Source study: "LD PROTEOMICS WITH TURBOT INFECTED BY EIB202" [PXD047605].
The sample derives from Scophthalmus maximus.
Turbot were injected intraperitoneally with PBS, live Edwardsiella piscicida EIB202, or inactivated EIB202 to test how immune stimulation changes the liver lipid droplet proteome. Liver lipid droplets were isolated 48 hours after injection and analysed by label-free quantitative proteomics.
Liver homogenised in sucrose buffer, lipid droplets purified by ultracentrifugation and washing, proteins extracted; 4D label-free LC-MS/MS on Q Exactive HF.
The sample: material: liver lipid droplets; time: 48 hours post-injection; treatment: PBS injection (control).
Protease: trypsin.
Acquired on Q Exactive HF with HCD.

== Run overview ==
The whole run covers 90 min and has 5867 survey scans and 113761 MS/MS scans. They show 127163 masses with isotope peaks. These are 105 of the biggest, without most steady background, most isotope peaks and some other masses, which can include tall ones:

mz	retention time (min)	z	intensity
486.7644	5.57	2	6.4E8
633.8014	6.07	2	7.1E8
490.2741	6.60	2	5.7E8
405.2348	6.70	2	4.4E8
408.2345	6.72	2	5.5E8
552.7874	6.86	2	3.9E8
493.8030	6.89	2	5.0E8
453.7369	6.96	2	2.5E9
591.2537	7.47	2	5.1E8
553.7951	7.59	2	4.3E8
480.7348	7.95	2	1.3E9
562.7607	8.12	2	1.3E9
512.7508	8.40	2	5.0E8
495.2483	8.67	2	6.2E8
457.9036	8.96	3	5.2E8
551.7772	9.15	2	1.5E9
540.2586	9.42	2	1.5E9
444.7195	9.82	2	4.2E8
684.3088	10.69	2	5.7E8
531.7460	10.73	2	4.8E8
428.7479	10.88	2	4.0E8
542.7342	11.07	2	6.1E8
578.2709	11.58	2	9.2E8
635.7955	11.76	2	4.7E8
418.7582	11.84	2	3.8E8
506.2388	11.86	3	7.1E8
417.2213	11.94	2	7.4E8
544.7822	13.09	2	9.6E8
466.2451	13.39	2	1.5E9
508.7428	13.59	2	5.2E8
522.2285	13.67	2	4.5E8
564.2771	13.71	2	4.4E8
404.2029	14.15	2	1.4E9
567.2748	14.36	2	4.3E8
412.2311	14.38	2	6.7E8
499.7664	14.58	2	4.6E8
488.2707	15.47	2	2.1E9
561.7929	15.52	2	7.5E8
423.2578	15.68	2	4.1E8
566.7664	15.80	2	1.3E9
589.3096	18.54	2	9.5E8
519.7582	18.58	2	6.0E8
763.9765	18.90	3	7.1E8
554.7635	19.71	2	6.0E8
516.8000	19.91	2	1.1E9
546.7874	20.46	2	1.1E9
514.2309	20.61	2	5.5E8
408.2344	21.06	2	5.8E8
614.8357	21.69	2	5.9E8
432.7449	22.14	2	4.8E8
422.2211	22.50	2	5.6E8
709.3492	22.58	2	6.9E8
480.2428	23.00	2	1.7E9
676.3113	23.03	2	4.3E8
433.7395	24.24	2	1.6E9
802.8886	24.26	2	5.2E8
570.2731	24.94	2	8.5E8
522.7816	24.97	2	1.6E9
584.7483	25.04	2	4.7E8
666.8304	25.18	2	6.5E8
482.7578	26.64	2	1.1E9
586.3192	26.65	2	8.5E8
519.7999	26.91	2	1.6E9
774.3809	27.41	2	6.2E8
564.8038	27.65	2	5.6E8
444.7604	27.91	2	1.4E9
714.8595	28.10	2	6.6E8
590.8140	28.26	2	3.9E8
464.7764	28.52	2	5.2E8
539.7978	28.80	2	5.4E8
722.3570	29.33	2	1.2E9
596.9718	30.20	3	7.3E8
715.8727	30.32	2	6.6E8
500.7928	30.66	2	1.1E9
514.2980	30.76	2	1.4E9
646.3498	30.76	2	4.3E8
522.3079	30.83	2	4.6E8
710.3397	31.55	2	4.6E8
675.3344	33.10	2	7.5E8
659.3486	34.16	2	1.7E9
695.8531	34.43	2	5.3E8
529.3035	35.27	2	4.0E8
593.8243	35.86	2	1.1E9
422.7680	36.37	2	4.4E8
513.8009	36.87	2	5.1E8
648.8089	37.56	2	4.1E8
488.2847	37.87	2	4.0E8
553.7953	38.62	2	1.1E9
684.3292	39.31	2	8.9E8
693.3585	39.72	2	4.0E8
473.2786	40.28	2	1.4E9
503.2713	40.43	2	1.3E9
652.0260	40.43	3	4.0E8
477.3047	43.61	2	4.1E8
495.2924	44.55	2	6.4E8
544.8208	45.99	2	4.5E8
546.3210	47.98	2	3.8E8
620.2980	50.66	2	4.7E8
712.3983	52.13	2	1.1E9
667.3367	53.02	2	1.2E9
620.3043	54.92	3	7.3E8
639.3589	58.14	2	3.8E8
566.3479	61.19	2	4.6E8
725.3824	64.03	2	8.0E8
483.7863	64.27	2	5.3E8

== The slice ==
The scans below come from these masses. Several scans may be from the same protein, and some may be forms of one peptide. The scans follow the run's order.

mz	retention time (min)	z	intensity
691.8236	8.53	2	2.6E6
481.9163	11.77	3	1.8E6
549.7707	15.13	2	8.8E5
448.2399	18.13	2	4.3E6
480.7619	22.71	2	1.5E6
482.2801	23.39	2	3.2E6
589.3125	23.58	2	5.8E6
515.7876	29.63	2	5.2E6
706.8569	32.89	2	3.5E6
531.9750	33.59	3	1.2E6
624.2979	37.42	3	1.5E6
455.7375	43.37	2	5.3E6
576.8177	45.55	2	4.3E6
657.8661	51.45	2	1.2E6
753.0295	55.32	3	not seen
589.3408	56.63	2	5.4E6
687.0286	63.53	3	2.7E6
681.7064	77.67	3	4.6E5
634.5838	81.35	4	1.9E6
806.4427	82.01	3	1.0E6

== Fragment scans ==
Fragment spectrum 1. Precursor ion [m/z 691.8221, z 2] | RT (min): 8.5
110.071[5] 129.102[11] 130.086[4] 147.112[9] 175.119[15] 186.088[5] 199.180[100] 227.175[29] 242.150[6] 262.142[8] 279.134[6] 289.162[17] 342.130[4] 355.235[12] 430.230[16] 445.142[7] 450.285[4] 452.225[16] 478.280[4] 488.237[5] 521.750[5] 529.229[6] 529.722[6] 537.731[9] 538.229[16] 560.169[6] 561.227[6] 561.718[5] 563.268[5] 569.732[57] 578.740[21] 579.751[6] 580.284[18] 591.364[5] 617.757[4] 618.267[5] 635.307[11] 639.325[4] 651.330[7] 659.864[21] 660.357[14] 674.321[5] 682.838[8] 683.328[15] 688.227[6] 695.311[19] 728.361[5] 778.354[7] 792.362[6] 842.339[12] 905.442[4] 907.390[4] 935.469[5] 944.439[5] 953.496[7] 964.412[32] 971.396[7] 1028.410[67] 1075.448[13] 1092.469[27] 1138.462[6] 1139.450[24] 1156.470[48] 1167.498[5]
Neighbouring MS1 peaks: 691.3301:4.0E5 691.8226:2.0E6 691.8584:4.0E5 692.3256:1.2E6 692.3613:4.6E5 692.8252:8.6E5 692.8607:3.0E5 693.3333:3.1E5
Peak annotations: y1 +R 175.12, y2 +N 289.16, y3 +Y 452.23, y4 +Q 580.28, y5 +D 695.31, y6 +M[Oxidation] 842.34, y7 +E 971.40, y8 +G 1028.41, y9 +Q 1156.47, y9²⁺ 578.74, b2 +LI 227.18, b3 +Q 355.24, y7-CH4SO 907.39, y8-CH4SO 964.41, y9-CH4SO 1092.47, y9-H2O 1138.46, y9-NH3 1139.45, y9-H2O²⁺ 569.73, a2 199.18, internal-QG 186.09, internal-IQ 242.15
Peptide matches:
#1 LIQGEM[Oxidation]DQYNR	99%
Source protein: E3 UFM1-protein ligase 1 (F2P81_023693, A0A6A4RMH3)

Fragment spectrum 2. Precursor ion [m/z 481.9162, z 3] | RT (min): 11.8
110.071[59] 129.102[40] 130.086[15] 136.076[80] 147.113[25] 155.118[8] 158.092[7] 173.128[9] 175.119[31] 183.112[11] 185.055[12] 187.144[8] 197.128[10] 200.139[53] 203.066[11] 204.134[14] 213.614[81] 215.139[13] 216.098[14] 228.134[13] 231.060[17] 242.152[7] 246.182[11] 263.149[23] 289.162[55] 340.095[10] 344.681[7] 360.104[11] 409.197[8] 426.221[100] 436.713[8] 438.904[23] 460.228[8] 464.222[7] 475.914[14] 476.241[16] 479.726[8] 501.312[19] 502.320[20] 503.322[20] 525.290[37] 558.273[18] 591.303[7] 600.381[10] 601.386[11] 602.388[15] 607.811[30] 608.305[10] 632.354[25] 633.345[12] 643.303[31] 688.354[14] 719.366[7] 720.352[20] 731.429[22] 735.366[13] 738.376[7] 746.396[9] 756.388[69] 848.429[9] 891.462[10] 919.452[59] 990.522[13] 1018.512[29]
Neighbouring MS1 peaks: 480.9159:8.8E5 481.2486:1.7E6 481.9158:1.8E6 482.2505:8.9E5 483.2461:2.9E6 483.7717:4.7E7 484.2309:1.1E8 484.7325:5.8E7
Peak annotations: y1 +R 175.12, y3 +GG 289.16, y4 +H 426.22, y4²⁺ 213.61, y5 +V 525.29, y5²⁺ 263.15, y6 +Y 688.35, y6²⁺ 344.68, y11³⁺ 438.90, b5 643.30, b6 +L 756.39, b7 +Y 919.45, b7²⁺ 460.23, b8 +V 1018.51, y1-NH3 158.09, y4-NH3 409.20, b6-H2O 738.38, a2 215.14, a7 891.46, a8 990.52, prec-H2O³⁺ 475.91, prec-NH3³⁺ 476.24, immonium H 110.07, immonium Y 136.08
Peptide matches:
#1 EIRDELYVHGGR	99%
Source protein: E3 UFM1-protein ligase 1 (F2P81_023693, A0A6A4RMH3)

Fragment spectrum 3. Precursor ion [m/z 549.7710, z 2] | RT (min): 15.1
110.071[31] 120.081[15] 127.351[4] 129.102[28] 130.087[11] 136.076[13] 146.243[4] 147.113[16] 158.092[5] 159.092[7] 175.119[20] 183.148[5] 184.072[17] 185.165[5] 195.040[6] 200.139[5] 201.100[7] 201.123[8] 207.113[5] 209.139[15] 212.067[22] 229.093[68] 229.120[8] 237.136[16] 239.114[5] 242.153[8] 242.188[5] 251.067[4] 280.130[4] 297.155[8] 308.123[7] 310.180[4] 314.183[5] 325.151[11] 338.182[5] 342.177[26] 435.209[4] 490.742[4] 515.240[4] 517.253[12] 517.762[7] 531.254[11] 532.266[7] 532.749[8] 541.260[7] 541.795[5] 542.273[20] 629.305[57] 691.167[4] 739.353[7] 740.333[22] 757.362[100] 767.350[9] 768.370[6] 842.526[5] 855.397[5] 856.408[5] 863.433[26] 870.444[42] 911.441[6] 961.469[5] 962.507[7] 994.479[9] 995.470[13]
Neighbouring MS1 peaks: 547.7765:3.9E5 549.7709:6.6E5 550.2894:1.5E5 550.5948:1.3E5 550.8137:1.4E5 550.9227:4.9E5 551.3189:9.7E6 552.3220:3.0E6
Peak annotations: y1 +R 175.12, y2 +Y 338.18, y4 +GF 542.27, y5 +S 629.31, y6 +Q 757.36, y7 +I 870.44, b2 +NN 229.09, b3 +I 342.18, y1-NH3 158.09, y6-H2O 739.35, y6-NH3 740.33, b2-NH3 212.07, b3-NH3 325.15, a2 201.10, a3 314.18, prec-NH3²⁺ 541.26, immonium F 120.08, immonium Y 136.08
Peptide matches:
#1 NNIQSGFYR	99%
Source protein: Torsin-1A C-terminal domain-containing protein (F2P81_009389, A0A6A4T1G4)

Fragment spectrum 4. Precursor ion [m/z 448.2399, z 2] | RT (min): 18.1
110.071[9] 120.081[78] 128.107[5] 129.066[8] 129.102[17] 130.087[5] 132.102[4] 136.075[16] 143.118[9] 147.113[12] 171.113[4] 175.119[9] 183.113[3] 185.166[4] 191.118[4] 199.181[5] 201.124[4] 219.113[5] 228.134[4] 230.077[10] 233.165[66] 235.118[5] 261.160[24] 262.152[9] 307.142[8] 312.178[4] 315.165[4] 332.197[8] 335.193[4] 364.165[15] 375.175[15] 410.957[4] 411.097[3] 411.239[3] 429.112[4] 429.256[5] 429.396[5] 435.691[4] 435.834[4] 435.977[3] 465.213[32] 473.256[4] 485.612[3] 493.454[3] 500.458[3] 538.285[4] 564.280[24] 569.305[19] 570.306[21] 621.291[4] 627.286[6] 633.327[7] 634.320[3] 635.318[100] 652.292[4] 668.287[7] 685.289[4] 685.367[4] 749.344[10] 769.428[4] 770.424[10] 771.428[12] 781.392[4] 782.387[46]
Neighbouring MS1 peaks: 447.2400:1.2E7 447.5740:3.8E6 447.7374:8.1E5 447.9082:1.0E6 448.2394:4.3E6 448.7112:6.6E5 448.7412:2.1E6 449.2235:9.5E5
Peak annotations: y1 +K 147.11, y2 +C[Carbamidomethyl] 307.14, y3 +G 364.17, y4 +T 465.21, y5 +V 564.28, y6 +A 635.32, y7 +F 782.39, b2 +IF 261.16, b3 +A 332.20, y1-H2O 129.10, y1-NH3 130.09, a2 233.17, internal-AV-CO 143.12, internal-AV 171.11, internal-VT-H2O 183.11, internal-FA-CO 191.12, internal-VT 201.12, internal-FA 219.11, immonium F 120.08
Peptide matches:
#1 IFAVTGC[Carbamidomethyl]K	99%
Source protein: Torsin-1A C-terminal domain-containing protein (F2P81_009389, A0A6A4T1G4)

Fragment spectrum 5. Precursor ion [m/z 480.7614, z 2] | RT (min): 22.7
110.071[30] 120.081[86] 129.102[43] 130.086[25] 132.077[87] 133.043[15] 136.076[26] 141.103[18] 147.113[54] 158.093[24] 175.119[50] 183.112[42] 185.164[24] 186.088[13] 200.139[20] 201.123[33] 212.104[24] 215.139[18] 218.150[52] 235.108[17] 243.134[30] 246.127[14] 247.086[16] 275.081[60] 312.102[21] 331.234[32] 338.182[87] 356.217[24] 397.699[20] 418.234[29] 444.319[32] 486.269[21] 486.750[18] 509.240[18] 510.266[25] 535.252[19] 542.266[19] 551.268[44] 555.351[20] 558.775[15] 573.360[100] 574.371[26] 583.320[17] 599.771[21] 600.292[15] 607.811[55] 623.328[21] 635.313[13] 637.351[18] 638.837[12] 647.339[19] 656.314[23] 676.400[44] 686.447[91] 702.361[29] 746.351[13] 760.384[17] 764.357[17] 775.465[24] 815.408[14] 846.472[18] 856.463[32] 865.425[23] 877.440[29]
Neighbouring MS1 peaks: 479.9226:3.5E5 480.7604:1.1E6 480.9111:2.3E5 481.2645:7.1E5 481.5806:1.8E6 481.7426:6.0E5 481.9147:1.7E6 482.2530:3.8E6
Peak annotations: y1 +K 147.11, y2 +A 218.15, y3 +I 331.23, y4 +I 444.32, y5 +E 573.36, y6 +I 686.45, y7 +C[Carbamidomethyl] 846.47, b2 +NC[Carbamidomethyl] 275.08, y1-H2O 129.10, y1-NH3 130.09, y2-H2O 200.14, y2-NH3 201.12, y5-H2O 555.35, a2 247.09, internal-IEI 356.22, immonium C(cam) 133.04
Peptide matches:
#1 NC[Carbamidomethyl]IEIIAK	99%
Source protein: E3 UFM1-protein ligase 1 (F2P81_023693, A0A6A4RMH3)

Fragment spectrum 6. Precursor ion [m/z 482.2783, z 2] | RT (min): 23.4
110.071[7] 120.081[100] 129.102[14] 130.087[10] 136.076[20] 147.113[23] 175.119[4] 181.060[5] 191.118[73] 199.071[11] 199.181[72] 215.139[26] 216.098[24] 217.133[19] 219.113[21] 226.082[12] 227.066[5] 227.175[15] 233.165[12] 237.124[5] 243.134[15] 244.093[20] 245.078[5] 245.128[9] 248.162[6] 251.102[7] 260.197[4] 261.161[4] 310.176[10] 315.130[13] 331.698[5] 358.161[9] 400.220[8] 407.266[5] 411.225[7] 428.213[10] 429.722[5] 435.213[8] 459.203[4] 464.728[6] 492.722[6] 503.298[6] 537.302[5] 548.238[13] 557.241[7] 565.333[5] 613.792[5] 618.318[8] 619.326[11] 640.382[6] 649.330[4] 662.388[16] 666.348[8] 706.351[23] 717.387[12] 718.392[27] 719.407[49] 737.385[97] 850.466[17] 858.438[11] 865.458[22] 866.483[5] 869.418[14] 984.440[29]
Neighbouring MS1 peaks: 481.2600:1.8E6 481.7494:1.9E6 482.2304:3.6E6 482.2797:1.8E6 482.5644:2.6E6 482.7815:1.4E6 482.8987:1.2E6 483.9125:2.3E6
Peak annotations: y1 +K 147.11, y2 +Y 310.18, y4 +NI 537.30, y5 +E 666.35, y6 +A 737.39, y7 +I 850.47, b2 +LI 227.18, y1-H2O 129.10, y1-NH3 130.09, a2 199.18, internal-AEN 315.13, internal-IAEN 428.21, immonium Y 136.08
Peptide matches:
#1 LIAENIYK	99%
Source protein: Torsin-1A C-terminal domain-containing protein (F2P81_009389, A0A6A4T1G4)

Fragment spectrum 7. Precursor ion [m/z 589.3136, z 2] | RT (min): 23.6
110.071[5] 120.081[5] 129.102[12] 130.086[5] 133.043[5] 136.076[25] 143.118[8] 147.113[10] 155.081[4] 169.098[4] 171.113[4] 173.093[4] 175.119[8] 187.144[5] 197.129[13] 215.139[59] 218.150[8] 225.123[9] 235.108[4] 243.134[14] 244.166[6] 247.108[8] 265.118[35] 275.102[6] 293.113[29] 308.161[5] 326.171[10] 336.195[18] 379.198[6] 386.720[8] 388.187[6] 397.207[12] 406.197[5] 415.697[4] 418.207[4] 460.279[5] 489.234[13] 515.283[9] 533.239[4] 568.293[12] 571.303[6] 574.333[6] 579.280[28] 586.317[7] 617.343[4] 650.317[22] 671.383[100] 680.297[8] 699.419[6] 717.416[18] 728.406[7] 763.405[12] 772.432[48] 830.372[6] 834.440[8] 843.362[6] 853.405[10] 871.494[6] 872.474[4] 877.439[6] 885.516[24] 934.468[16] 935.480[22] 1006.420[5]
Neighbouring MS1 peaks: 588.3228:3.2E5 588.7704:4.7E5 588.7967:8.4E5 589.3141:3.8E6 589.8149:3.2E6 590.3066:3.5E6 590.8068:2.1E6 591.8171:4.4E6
Peak annotations: y1 +R 175.12, y5 574.33, y6 +P 671.38, y6²⁺ 336.20, y7 +T 772.43, y7²⁺ 386.72, y8 +I 885.52, b2 +EY 293.11, b3 +I 406.20, b2-H2O 275.10, b3-H2O 388.19, b4-H2O 489.23, a2 265.12, internal-PA 169.10, internal-IT-CO 187.14, internal-IT-H2O 197.13, internal-IT 215.14, immonium Y 136.08
Peptide matches:
#1 EYITPAQISR	98%
Source protein: E3 UFM1-protein ligase 1 (F2P81_023693, A0A6A4RMH3)
Probable co-eluting peptide: ELGC[Carbamidomethyl]GTVLEAK/2 at m/z 588.80, with y1 147.11, y2 218.15, b2 243.13, y4 460.28, y7 717.42, y8 877.44, y9 934.47

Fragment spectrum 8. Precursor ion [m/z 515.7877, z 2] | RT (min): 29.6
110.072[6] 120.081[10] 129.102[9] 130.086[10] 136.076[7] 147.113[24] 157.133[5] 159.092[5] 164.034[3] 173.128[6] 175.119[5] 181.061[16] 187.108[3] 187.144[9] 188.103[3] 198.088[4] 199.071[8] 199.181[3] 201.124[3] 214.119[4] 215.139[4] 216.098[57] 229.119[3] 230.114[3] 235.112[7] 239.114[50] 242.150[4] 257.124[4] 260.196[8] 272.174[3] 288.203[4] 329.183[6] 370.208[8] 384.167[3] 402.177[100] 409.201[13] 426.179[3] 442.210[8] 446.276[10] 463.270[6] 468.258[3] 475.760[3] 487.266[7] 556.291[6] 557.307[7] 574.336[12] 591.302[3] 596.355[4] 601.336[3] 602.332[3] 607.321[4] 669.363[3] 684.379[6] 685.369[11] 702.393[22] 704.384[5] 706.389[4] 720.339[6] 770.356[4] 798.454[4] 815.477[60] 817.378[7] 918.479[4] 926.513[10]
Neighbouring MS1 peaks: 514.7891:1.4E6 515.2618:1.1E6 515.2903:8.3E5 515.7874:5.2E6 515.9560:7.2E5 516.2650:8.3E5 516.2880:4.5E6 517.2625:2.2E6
Peak annotations: y1 +K 147.11, y2 +I 260.20, y3 +W 446.28, y4 +Q 574.34, y5 +Q 702.39, y6 +L 815.48, b2 +SQ 216.10, b3 +L 329.18, y1-H2O 129.10, y1-NH3 130.09, y4-NH3 557.31, y5-NH3 685.37, y6-NH3 798.45, y7-NH3 926.51, b2-H2O 198.09, b2-NH3 199.07, a2 188.10, internal-QL 242.15, internal-QQ 257.12, internal-QLQ 370.21, internal-LQQW 556.29, immonium W 159.09
Peptide matches:
#1 SQLQQWIK	99%
Source protein: Torsin-1A C-terminal domain-containing protein (F2P81_009389, A0A6A4T1G4)
Probable co-eluting peptide: RVPDKPFVVFEGR/3 at m/z 515.96, with y1 175.12, b4 468.26, b5 596.36, y5 607.32, y6 706.39

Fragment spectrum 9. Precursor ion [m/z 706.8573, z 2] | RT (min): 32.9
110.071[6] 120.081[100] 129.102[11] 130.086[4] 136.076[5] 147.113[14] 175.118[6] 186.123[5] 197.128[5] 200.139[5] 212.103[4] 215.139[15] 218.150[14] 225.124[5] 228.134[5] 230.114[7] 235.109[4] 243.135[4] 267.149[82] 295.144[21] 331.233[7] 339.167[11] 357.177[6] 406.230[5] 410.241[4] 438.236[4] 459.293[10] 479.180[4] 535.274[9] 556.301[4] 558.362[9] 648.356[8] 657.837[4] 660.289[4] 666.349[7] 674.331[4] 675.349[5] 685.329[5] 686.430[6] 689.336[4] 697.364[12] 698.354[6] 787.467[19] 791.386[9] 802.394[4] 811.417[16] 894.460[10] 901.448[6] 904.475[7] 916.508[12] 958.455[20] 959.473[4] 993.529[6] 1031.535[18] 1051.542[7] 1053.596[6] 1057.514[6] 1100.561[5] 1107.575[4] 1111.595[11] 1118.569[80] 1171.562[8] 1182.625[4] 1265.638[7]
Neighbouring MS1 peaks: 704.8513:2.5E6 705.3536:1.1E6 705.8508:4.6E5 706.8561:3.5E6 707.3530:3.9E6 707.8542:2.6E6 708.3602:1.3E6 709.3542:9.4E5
Peak annotations: y1 +K 147.11, y2 +A 218.15, y3 +I 331.23, y4 +Q 459.29, y5 +V 558.36, y7 +TQ 787.47, y8 +E 916.51, y9 +D 1031.54, y10 +S 1118.57, y11 +F 1265.64, b2 +FF 295.14, y1-H2O 129.10, y1-NH3 130.09, y2-H2O 200.14, y10-H2O 1100.56, a2 267.15, internal-TQ-H2O 212.10, internal-QV 228.13, internal-TQ 230.11, internal-FS 235.11, internal-FSDE 479.18, immonium F 120.08
Peptide matches:
#1 FFSDETQVQIAK	99%
Source protein: E3 UFM1-protein ligase 1 (F2P81_023693, A0A6A4RMH3)
Probable co-eluting peptide: ELNVM[Oxidation]YIETSAK/2 at m/z 707.35, with b2 243.14, b3 357.18, y4 406.23, y5 535.27, y6 648.36, y7 811.42, y8 958.46, y10 1171.56

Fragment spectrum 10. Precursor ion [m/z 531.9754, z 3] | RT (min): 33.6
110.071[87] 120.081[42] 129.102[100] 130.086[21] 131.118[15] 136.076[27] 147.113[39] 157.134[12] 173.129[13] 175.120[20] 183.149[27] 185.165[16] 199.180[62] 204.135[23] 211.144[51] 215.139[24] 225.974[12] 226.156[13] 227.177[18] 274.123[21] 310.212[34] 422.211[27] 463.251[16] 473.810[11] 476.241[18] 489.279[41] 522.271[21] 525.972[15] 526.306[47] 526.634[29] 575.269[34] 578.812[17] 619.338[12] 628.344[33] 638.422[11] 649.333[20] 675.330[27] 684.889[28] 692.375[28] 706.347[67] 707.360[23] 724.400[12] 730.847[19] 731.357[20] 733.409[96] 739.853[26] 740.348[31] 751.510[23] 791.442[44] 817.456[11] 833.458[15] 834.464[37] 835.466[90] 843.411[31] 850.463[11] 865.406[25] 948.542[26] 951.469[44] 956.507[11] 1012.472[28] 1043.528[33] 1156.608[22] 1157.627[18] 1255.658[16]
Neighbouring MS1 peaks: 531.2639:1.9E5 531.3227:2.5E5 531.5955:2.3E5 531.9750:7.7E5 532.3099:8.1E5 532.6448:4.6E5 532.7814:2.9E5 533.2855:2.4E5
Peak annotations: y1 +K 147.11, y2 +G 204.14, y5 +TGT 463.25, y6 +W 649.33, y7 +G 706.35, y8 +H 843.41, y8²⁺ 422.21, y9 +L 956.51, y10 +S 1043.53, y10²⁺ 522.27, y11 +L 1156.61, y11²⁺ 578.81, y12 +V 1255.66, y12²⁺ 628.34, y13²⁺ +L 684.89, y14²⁺ +P 733.41, y14³⁺ 489.28, b2 +KP 226.16, b6 638.42, b7 +L 751.51, b14²⁺ 724.40, y1-H2O 129.10, y1-NH3 130.09, y12-H2O²⁺ 619.34, b4-NH3²⁺ 211.14, prec-H2O³⁺ 525.97, prec-NH3³⁺ 526.31, internal-PLV 310.21, immonium H 110.07
Peptide matches:
#1 KPLVLSLHGWTGTGK	99%
Source protein: Torsin-1A C-terminal domain-containing protein (F2P81_009389, A0A6A4T1G4)

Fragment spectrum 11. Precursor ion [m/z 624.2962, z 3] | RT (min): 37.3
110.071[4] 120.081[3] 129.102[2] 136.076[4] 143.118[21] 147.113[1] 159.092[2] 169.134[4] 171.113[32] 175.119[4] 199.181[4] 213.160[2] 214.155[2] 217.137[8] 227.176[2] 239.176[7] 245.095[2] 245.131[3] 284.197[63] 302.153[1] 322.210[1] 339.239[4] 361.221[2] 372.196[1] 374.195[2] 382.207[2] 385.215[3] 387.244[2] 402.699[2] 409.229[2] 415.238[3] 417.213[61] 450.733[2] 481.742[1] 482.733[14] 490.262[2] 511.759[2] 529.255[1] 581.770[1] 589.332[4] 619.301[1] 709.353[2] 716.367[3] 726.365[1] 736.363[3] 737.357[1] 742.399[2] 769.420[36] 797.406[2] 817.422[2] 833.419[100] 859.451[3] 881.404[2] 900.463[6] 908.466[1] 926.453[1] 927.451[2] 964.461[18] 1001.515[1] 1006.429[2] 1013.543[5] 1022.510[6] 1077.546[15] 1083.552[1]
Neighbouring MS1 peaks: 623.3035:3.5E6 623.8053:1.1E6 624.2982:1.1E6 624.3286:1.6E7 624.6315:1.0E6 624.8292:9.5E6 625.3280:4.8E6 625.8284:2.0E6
Peak annotations: nothing assigned
Peptide matches: unidentified
Seems to contain ions of: AVLMPM[Oxidation]VESVR/2 at m/z 624.33, with b2 171.11, y1 175.12, b3 284.20, y3 361.22, b4 415.24, y4 490.26, y5 589.33, y6 736.36, y7 833.42, y8 964.46, y9 1077.55

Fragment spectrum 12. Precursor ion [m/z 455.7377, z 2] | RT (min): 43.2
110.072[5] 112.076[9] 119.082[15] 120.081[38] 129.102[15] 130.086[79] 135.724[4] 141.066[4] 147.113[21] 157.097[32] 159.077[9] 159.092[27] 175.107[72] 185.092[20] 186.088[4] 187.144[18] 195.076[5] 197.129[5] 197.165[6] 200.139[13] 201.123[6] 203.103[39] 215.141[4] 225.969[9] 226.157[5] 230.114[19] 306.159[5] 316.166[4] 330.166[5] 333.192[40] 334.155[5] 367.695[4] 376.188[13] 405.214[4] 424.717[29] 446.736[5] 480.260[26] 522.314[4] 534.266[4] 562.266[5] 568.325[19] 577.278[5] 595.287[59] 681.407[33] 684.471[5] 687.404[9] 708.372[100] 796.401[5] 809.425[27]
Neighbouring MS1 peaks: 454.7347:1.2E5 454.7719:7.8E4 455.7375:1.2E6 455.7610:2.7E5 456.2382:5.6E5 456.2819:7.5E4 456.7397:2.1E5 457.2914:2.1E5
Peak annotations: y1 +K 147.11, y2 +W 333.19, y3 +F 480.26, y4 +D 595.29, y5 +L 708.37, y6 +T 809.43, y6²⁺ 405.21, b2 +TT 203.10, y1-H2O 129.10, y1-NH3 130.09, y2-NH3 316.17, y4-H2O 577.28, b2-H2O 185.09, a2 175.11, prec-H2O²⁺ 446.74, internal-TL-CO 187.14, internal-TL-H2O 197.13, internal-TL 215.14, internal-FW-CO 306.16, internal-TLD 330.17, internal-FW 334.16, internal-LDF 376.19, internal-LDFW 562.27, immonium F 120.08, immonium W 159.09
Peptide matches:
#1 TTLDFWK	99%
Source protein: Torsin-1A C-terminal domain-containing protein (F2P81_009389, A0A6A4T1G4)

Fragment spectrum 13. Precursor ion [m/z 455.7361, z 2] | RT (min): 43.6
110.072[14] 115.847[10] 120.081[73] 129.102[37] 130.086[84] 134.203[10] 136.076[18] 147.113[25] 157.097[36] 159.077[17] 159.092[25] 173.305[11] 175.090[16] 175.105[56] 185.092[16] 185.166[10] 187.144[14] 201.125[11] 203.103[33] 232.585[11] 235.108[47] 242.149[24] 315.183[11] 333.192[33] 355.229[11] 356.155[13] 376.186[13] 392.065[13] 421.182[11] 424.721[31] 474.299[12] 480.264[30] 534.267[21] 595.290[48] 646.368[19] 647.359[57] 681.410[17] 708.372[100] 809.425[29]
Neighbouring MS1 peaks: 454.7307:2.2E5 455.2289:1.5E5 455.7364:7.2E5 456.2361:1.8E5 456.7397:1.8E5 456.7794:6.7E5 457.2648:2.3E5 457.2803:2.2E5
The same precursor as scan 12 and at about the same time. The peaks in common include that scan's b2, y1, y2, y3, y4, y5 and y6.
Peak annotations: y1 +K 147.11, y2 +W 333.19, y3 +F 480.26, y4 +D 595.29, y5 +L 708.37, y6 +T 809.43, b2 +TT 203.10, y1-H2O 129.10, y1-NH3 130.09, y2-H2O 315.18, b2-H2O 185.09, a2 175.11, internal-LDF 376.19, immonium F 120.08, immonium W 159.09
Peptide matches:
#1 TTLDFWK	99%
Source protein: Torsin-1A C-terminal domain-containing protein (F2P81_009389, A0A6A4T1G4)

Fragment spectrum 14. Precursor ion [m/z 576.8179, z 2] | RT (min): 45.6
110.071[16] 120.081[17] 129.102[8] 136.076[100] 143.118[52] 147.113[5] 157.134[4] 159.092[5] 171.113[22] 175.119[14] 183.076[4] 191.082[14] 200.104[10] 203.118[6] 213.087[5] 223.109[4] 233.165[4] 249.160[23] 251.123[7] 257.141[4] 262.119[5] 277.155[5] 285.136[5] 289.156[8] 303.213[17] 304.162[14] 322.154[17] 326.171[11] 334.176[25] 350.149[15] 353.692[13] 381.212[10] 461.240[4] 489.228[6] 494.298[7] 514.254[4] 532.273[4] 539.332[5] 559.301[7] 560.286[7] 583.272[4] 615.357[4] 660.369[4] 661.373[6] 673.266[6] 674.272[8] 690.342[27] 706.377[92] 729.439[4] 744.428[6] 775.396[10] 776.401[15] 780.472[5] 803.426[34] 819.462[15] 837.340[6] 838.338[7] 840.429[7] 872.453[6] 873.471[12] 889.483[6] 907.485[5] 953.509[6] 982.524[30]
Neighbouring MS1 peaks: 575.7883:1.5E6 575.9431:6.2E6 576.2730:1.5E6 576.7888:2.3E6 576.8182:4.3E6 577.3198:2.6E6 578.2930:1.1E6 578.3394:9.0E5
Peak annotations: y1 +K 147.11, y3 +YA 381.21, y4 +I 494.30, y6 +PD 706.38, y6²⁺ 353.69, y7 +I 819.46, y8 +Y 982.52, b2 +AV 171.11, b3 +Y 334.18, y1-H2O 129.10, a2 143.12, internal-PD 213.09, internal-YI-CO 249.16, internal-YI 277.16, internal-IPD 326.17, immonium Y 136.08
Peptide matches:
#1 AVYIPDIYAK	99%
Source protein: E3 UFM1-protein ligase 1 (F2P81_023693, A0A6A4RMH3)

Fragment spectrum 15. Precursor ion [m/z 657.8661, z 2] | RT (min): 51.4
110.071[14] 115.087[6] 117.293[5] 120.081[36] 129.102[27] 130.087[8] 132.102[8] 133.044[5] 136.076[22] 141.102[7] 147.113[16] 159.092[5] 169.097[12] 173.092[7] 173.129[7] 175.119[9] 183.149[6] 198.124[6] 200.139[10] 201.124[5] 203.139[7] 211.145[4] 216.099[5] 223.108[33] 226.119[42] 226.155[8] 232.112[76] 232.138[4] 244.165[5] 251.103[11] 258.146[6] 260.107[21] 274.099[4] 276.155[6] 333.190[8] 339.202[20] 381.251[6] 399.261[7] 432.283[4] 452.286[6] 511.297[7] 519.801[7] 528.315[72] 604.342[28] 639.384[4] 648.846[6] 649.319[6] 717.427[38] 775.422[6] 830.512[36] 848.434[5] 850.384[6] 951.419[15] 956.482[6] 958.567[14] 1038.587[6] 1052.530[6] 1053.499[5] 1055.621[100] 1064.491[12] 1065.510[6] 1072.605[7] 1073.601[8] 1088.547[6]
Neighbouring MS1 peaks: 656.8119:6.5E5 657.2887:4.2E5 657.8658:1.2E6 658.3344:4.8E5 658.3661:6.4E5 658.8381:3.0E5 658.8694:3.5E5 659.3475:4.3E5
Peak annotations: y1 +R 175.12, y2 +G 232.14, y3 +T 333.19, y6 +GTL 604.34, y7 +I 717.43, y8 +I 830.51, y9 +Q 958.57, y10 +P 1055.62, y10²⁺ 528.32, b2 +C[Carbamidomethyl]V 260.11, y10-NH3 1038.59, y10-NH3²⁺ 519.80, a1 133.04, a2 232.11, internal-PQ-CO 198.12, internal-PQ 226.12, internal-PQI 339.20, internal-PQII 452.29
Peptide matches:
#1 C[Carbamidomethyl]VPQIIGTLTGR	99%
Source protein: E3 UFM1-protein ligase 1 (F2P81_023693, A0A6A4RMH3)

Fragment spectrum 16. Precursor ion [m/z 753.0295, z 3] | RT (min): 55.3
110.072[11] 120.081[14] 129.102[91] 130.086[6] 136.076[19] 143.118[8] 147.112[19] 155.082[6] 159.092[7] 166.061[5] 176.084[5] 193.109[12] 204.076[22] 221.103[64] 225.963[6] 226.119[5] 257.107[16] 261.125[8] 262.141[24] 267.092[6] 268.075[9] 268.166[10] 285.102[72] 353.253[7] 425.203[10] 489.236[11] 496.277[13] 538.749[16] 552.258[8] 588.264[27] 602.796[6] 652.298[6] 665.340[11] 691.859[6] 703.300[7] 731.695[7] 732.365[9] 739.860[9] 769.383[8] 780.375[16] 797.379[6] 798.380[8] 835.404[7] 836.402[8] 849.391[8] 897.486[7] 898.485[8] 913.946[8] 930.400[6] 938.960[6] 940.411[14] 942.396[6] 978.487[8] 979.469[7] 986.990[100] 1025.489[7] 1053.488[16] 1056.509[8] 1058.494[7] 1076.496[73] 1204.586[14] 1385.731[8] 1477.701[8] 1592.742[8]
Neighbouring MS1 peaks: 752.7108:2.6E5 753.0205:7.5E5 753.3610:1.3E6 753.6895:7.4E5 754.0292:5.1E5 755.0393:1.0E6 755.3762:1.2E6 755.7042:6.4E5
Peak annotations: y1 +K 147.11, y2 +D 262.14, y3 +Y 425.20, y4 +Y 588.26, y5 +D 703.30, y8 +PYL 1076.50, y8²⁺ 538.75, y9 +K 1204.59, y9²⁺ 602.80, y11 +C[Carbamidomethyl]I 1477.70, y12 +D 1592.74, y16²⁺ 986.99, b2 +M[Oxidation]H 285.10, b5 +PGL 552.26, b6 +I 665.34, b7 +D 780.38, b8 +C[Carbamidomethyl] 940.41, b9 +I 1053.49, b14²⁺ 835.40, y1-H2O 129.10, y1-NH3 130.09, y6-H2O 798.38, y8-H2O 1058.49, y16-NH3²⁺ 978.49, b2-CH4SO 221.10, b2-H2O 267.09, b13-NH3²⁺ 769.38, a2 257.11, a9 1025.49, prec-CH4SO³⁺ 731.70, internal-PG 155.08, internal-PY 261.13, internal-PGL 268.17, internal-PYLD 489.24, internal-PGLID 496.28, internal-PYLDY 652.30, immonium H 110.07, immonium Y 136.08
Peptide matches:
#1 M[Oxidation]HPGLIDC[Carbamidomethyl]IKPYLDYYDK	99%
Source protein: Torsin-1A C-terminal domain-containing protein (F2P81_009389, A0A6A4T1G4)

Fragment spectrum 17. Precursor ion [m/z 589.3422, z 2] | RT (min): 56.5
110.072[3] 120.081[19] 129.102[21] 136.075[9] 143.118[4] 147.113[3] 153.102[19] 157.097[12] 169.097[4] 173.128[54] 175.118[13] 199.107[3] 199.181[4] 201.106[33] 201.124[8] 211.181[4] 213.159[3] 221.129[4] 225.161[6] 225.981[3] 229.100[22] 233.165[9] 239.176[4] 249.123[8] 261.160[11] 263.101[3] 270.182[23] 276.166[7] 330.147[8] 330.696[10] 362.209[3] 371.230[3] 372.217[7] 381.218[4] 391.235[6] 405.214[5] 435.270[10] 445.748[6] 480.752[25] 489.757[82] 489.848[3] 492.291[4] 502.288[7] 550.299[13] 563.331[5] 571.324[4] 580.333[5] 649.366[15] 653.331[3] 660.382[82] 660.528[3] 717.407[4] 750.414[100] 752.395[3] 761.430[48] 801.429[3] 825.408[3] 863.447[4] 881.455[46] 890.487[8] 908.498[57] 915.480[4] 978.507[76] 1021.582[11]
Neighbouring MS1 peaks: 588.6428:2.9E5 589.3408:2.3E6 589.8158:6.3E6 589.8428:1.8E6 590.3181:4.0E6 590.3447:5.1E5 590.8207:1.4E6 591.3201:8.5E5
Peak annotations: y1 +R 175.12, y4 +FVA 492.29, y5 +A 563.33, y6 +P 660.38, y6²⁺ 330.70, y7 +T 761.43, y7²⁺ 381.22, y8 +F 908.50, y9 +I 1021.58, b2 +GV 157.10, b3 +I 270.18, y7-H2O²⁺ 372.22, y8-H2O 890.49, y8-H2O²⁺ 445.75, y9-H2O²⁺ 502.29, a2 129.10, prec-H2O²⁺ 580.33, internal-IFT 362.21, immonium F 120.08
Peptide matches:
#1 GVIFTPAFVAR	99%
Source protein: E3 UFM1-protein ligase 1 (F2P81_023693, A0A6A4RMH3)
Probable co-eluting peptide: SIPMTVDFIR/2 at m/z 589.81, with b2 201.12, y3 435.27, y4 550.30, y5 649.37, y6 750.41, y7 881.46, y8 978.51

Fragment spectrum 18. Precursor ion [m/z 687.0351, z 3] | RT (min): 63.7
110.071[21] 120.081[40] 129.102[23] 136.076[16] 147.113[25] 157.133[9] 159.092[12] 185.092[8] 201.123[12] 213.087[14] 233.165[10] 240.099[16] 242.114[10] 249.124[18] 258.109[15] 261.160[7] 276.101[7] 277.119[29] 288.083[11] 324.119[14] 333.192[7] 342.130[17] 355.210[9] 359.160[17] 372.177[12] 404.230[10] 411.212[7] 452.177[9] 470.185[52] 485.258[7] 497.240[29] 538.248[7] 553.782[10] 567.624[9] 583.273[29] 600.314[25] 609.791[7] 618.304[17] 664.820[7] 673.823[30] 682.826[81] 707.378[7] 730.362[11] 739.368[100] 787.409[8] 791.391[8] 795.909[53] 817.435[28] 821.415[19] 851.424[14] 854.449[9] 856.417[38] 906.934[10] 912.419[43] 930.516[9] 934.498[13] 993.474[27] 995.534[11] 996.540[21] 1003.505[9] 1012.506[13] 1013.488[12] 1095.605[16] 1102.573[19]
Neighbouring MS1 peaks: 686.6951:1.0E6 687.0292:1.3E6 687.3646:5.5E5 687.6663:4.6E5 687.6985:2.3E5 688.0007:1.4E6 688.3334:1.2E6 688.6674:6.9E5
Peak annotations: y1 +K 147.11, y6 707.38, y7 +F 854.45, y9 +SA 1012.51, b7 821.42, b8 +L 934.50, y1-H2O 129.10, immonium F 120.08
Peptide matches:
#1 IPPEQQQLLSAFQSM[Oxidation]VVK	90%
Source protein: E3 UFM1-protein ligase 1 (F2P81_023693, A0A6A4RMH3)

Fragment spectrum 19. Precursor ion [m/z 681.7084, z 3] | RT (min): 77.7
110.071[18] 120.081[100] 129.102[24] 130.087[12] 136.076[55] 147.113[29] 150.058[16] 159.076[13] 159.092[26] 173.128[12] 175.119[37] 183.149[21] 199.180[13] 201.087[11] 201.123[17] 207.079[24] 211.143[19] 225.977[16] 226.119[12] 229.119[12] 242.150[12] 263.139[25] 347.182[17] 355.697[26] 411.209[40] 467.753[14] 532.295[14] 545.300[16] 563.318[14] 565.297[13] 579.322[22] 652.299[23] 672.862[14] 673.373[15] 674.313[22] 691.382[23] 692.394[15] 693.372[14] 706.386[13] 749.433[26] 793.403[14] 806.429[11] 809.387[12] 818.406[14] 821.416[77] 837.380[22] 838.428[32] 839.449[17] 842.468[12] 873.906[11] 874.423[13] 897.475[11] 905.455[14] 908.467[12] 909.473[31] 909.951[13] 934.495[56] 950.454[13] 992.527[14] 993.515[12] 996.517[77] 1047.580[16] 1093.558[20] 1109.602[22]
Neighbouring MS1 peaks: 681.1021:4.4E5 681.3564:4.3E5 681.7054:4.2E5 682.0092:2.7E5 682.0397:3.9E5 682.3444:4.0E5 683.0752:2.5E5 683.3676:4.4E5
Against scan 18, the neutral mass is about 15.98 Da lighter. Recurring here: scan 18's b7, b8 and y1. Shifted by that mass: that scan's y6 to 691.38, y9 to 996.52.
Peak annotations: y1 +K 147.11, y3²⁺ +VV 173.13, y5 +SM 563.32, y6 +Q 691.38, y8 +AF 909.47, y9 +S 996.52, y10 +L 1109.60, b2 +IP 211.14, b5 +PEQ 565.30, b7 +QQ 821.42, b8 +L 934.50, b9 +L 1047.58, y1-H2O 129.10, y1-NH3 130.09, y6-H2O 673.37, y7-NH3²⁺ 411.21, y16-NH3²⁺ 908.47, a2 183.15, internal-SA 159.08, internal-LS 201.12, internal-QL 242.15, immonium F 120.08
Peptide matches:
#1 IPPEQQQLLSAFQSMVVK	90%
Source protein: E3 UFM1-protein ligase 1 (F2P81_023693, A0A6A4RMH3)

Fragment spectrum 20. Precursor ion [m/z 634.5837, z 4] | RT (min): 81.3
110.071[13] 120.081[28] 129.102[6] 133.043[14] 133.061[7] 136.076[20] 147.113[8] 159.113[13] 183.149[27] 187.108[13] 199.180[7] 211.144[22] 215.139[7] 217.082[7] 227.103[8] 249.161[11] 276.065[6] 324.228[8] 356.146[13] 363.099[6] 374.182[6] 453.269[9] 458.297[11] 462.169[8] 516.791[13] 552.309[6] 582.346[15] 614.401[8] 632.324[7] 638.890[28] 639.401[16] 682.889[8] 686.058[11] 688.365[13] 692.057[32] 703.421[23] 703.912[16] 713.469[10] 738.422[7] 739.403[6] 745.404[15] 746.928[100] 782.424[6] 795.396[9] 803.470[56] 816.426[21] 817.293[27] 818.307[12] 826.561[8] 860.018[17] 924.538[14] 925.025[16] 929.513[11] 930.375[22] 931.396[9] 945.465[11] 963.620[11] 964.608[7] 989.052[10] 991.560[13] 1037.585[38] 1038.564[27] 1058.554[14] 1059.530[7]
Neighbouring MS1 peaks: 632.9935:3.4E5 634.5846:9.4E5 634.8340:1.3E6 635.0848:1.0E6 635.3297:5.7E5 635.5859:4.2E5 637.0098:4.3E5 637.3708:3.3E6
Peak annotations: y1 +K 147.11, y4 +PLT 458.30, y5 +R 614.40, y6 +V 713.47, y7 +I 826.56, y8 +H 963.62, y10²⁺ +AE 582.35, y11²⁺ +L 638.89, y12²⁺ +E 703.42, y13²⁺ +S 746.93, y14²⁺ +L 803.47, y15²⁺ +I 860.02, y16²⁺ +E 924.54, y17²⁺ +E 989.05, y18²⁺ +P 1037.59, y18³⁺ 692.06, y19³⁺ +C[Carbamidomethyl] 745.40, b2 +VS 187.11, b4 +DC[Carbamidomethyl] 462.17, b7 +PEE 817.29, b8 +I 930.38, y1-H2O 129.10, y13-NH3²⁺ 738.42, a2 159.11, internal-PL-CO 183.15, internal-PL 211.14, internal-LT 215.14, internal-SE 217.08, internal-PE 227.10, internal-DC[Carbamidomethyl] 276.07, internal-PEE 356.15, internal-SDC[Carbamidomethyl] 363.10, immonium H 110.07, immonium C(cam) 133.04
Peptide matches:
#1 VSDC[Carbamidomethyl]PEEILSELAEHIVRPLTK	99%
Source protein: E3 UFM1-protein ligase 1 (F2P81_023693, A0A6A4RMH3)

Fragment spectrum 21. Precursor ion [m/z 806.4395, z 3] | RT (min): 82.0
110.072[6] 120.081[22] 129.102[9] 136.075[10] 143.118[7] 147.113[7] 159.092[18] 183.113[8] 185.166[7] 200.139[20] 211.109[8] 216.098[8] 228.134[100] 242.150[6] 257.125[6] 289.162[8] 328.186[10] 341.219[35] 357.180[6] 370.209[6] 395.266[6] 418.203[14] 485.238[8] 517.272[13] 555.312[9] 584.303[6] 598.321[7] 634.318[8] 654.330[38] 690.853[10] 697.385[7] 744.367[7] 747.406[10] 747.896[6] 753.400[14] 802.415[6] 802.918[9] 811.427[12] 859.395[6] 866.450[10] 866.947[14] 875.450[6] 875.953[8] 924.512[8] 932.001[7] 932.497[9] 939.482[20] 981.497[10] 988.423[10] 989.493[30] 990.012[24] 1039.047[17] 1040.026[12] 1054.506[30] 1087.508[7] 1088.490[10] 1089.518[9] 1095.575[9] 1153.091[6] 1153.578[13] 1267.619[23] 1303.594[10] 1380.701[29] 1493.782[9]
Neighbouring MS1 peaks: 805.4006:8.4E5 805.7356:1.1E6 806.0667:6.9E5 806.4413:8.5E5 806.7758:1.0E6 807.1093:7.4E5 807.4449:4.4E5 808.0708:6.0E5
Peak annotations: y2 +NR 289.16, y3 +E 418.20, y4 +V 517.27, y5 +H 654.33, y6 +V 753.40, y7 +W 939.48, y8 +D 1054.51, y9 +V 1153.58, y10 +N 1267.62, y10²⁺ 634.32, y11 +L 1380.70, y11²⁺ 690.85, y12 +I 1493.78, y12²⁺ 747.41, y13²⁺ +Q 811.43, y14²⁺ +Q 875.45, y15²⁺ +L 932.00, y17²⁺ +VD 1039.05, y18²⁺ +I 1095.58, b2 +IN 228.13, b3 +I 341.22, b5 +VD 555.31, b8 +LQQ 924.51, y13-H2O²⁺ 802.42, y13-NH3²⁺ 802.92, y14-H2O²⁺ 866.45, y14-NH3²⁺ 866.95, b2-NH3 211.11, a2 200.14, internal-LQ 242.15, internal-QQ 257.13, internal-IVD 328.19, internal-LQQ 370.21, internal-DLQQ 485.24, immonium H 110.07, immonium W 159.09, y14²⁺ M+1 875.95, y15²⁺ M+1 932.50
Peptide matches:
#1 INIVDLQQILNVDWVHVENR	99%
Source protein: E3 UFM1-protein ligase 1 (F2P81_023693, A0A6A4RMH3)

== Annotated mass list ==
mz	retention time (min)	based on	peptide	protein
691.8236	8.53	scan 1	LIQGEM[Oxidation]DQYNR	E3 UFM1-protein ligase 1 (A0A6A4RMH3)
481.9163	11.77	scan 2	EIRDELYVHGGR	E3 UFM1-protein ligase 1 (A0A6A4RMH3)
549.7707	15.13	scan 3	NNIQSGFYR	Torsin-1A C-terminal domain-containing protein (A0A6A4T1G4)
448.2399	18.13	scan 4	IFAVTGC[Carbamidomethyl]K	Torsin-1A C-terminal domain-containing protein (A0A6A4T1G4)
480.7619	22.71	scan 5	NC[Carbamidomethyl]IEIIAK	E3 UFM1-protein ligase 1 (A0A6A4RMH3)
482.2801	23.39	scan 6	LIAENIYK	Torsin-1A C-terminal domain-containing protein (A0A6A4T1G4)
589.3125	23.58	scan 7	EYITPAQISR	E3 UFM1-protein ligase 1 (A0A6A4RMH3)
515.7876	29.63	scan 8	SQLQQWIK	Torsin-1A C-terminal domain-containing protein (A0A6A4T1G4)
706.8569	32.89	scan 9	FFSDETQVQIAK	E3 UFM1-protein ligase 1 (A0A6A4RMH3)
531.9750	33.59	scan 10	KPLVLSLHGWTGTGK	Torsin-1A C-terminal domain-containing protein (A0A6A4T1G4)
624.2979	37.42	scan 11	no label	-
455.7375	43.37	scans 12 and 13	TTLDFWK	Torsin-1A C-terminal domain-containing protein (A0A6A4T1G4)
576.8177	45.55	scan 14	AVYIPDIYAK	E3 UFM1-protein ligase 1 (A0A6A4RMH3)
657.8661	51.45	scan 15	C[Carbamidomethyl]VPQIIGTLTGR	E3 UFM1-protein ligase 1 (A0A6A4RMH3)
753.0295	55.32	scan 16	M[Oxidation]HPGLIDC[Carbamidomethyl]IKPYLDYYDK	Torsin-1A C-terminal domain-containing protein (A0A6A4T1G4)
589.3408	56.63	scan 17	GVIFTPAFVAR	E3 UFM1-protein ligase 1 (A0A6A4RMH3)
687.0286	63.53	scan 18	IPPEQQQLLSAFQSM[Oxidation]VVK	E3 UFM1-protein ligase 1 (A0A6A4RMH3)
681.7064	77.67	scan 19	IPPEQQQLLSAFQSMVVK	E3 UFM1-protein ligase 1 (A0A6A4RMH3)
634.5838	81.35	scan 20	VSDC[Carbamidomethyl]PEEILSELAEHIVRPLTK	E3 UFM1-protein ligase 1 (A0A6A4RMH3)
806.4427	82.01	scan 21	INIVDLQQILNVDWVHVENR	E3 UFM1-protein ligase 1 (A0A6A4RMH3)

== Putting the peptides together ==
- Scans 1, 2, 5, 7, 9, 14, 15, 17, 18, 19, 20 and 21: 11 peptides of E3 UFM1-protein ligase 1 (F2P81_023693, A0A6A4RMH3). These scans cover residues 31-38, 55-96, 164-185, 242-251, 493-514, 563-574 and 711-740 of its 796 residues.
- Scans 3, 4, 6, 8, 10, 12, 13 and 16: 7 peptides of Torsin-1A C-terminal domain-containing protein (F2P81_009389, A0A6A4T1G4). These scans cover residues 879-893, 899-906, 934-941, 960-977, 1002-1008, 1031-1039 and 1098-1105 of its 1115 residues.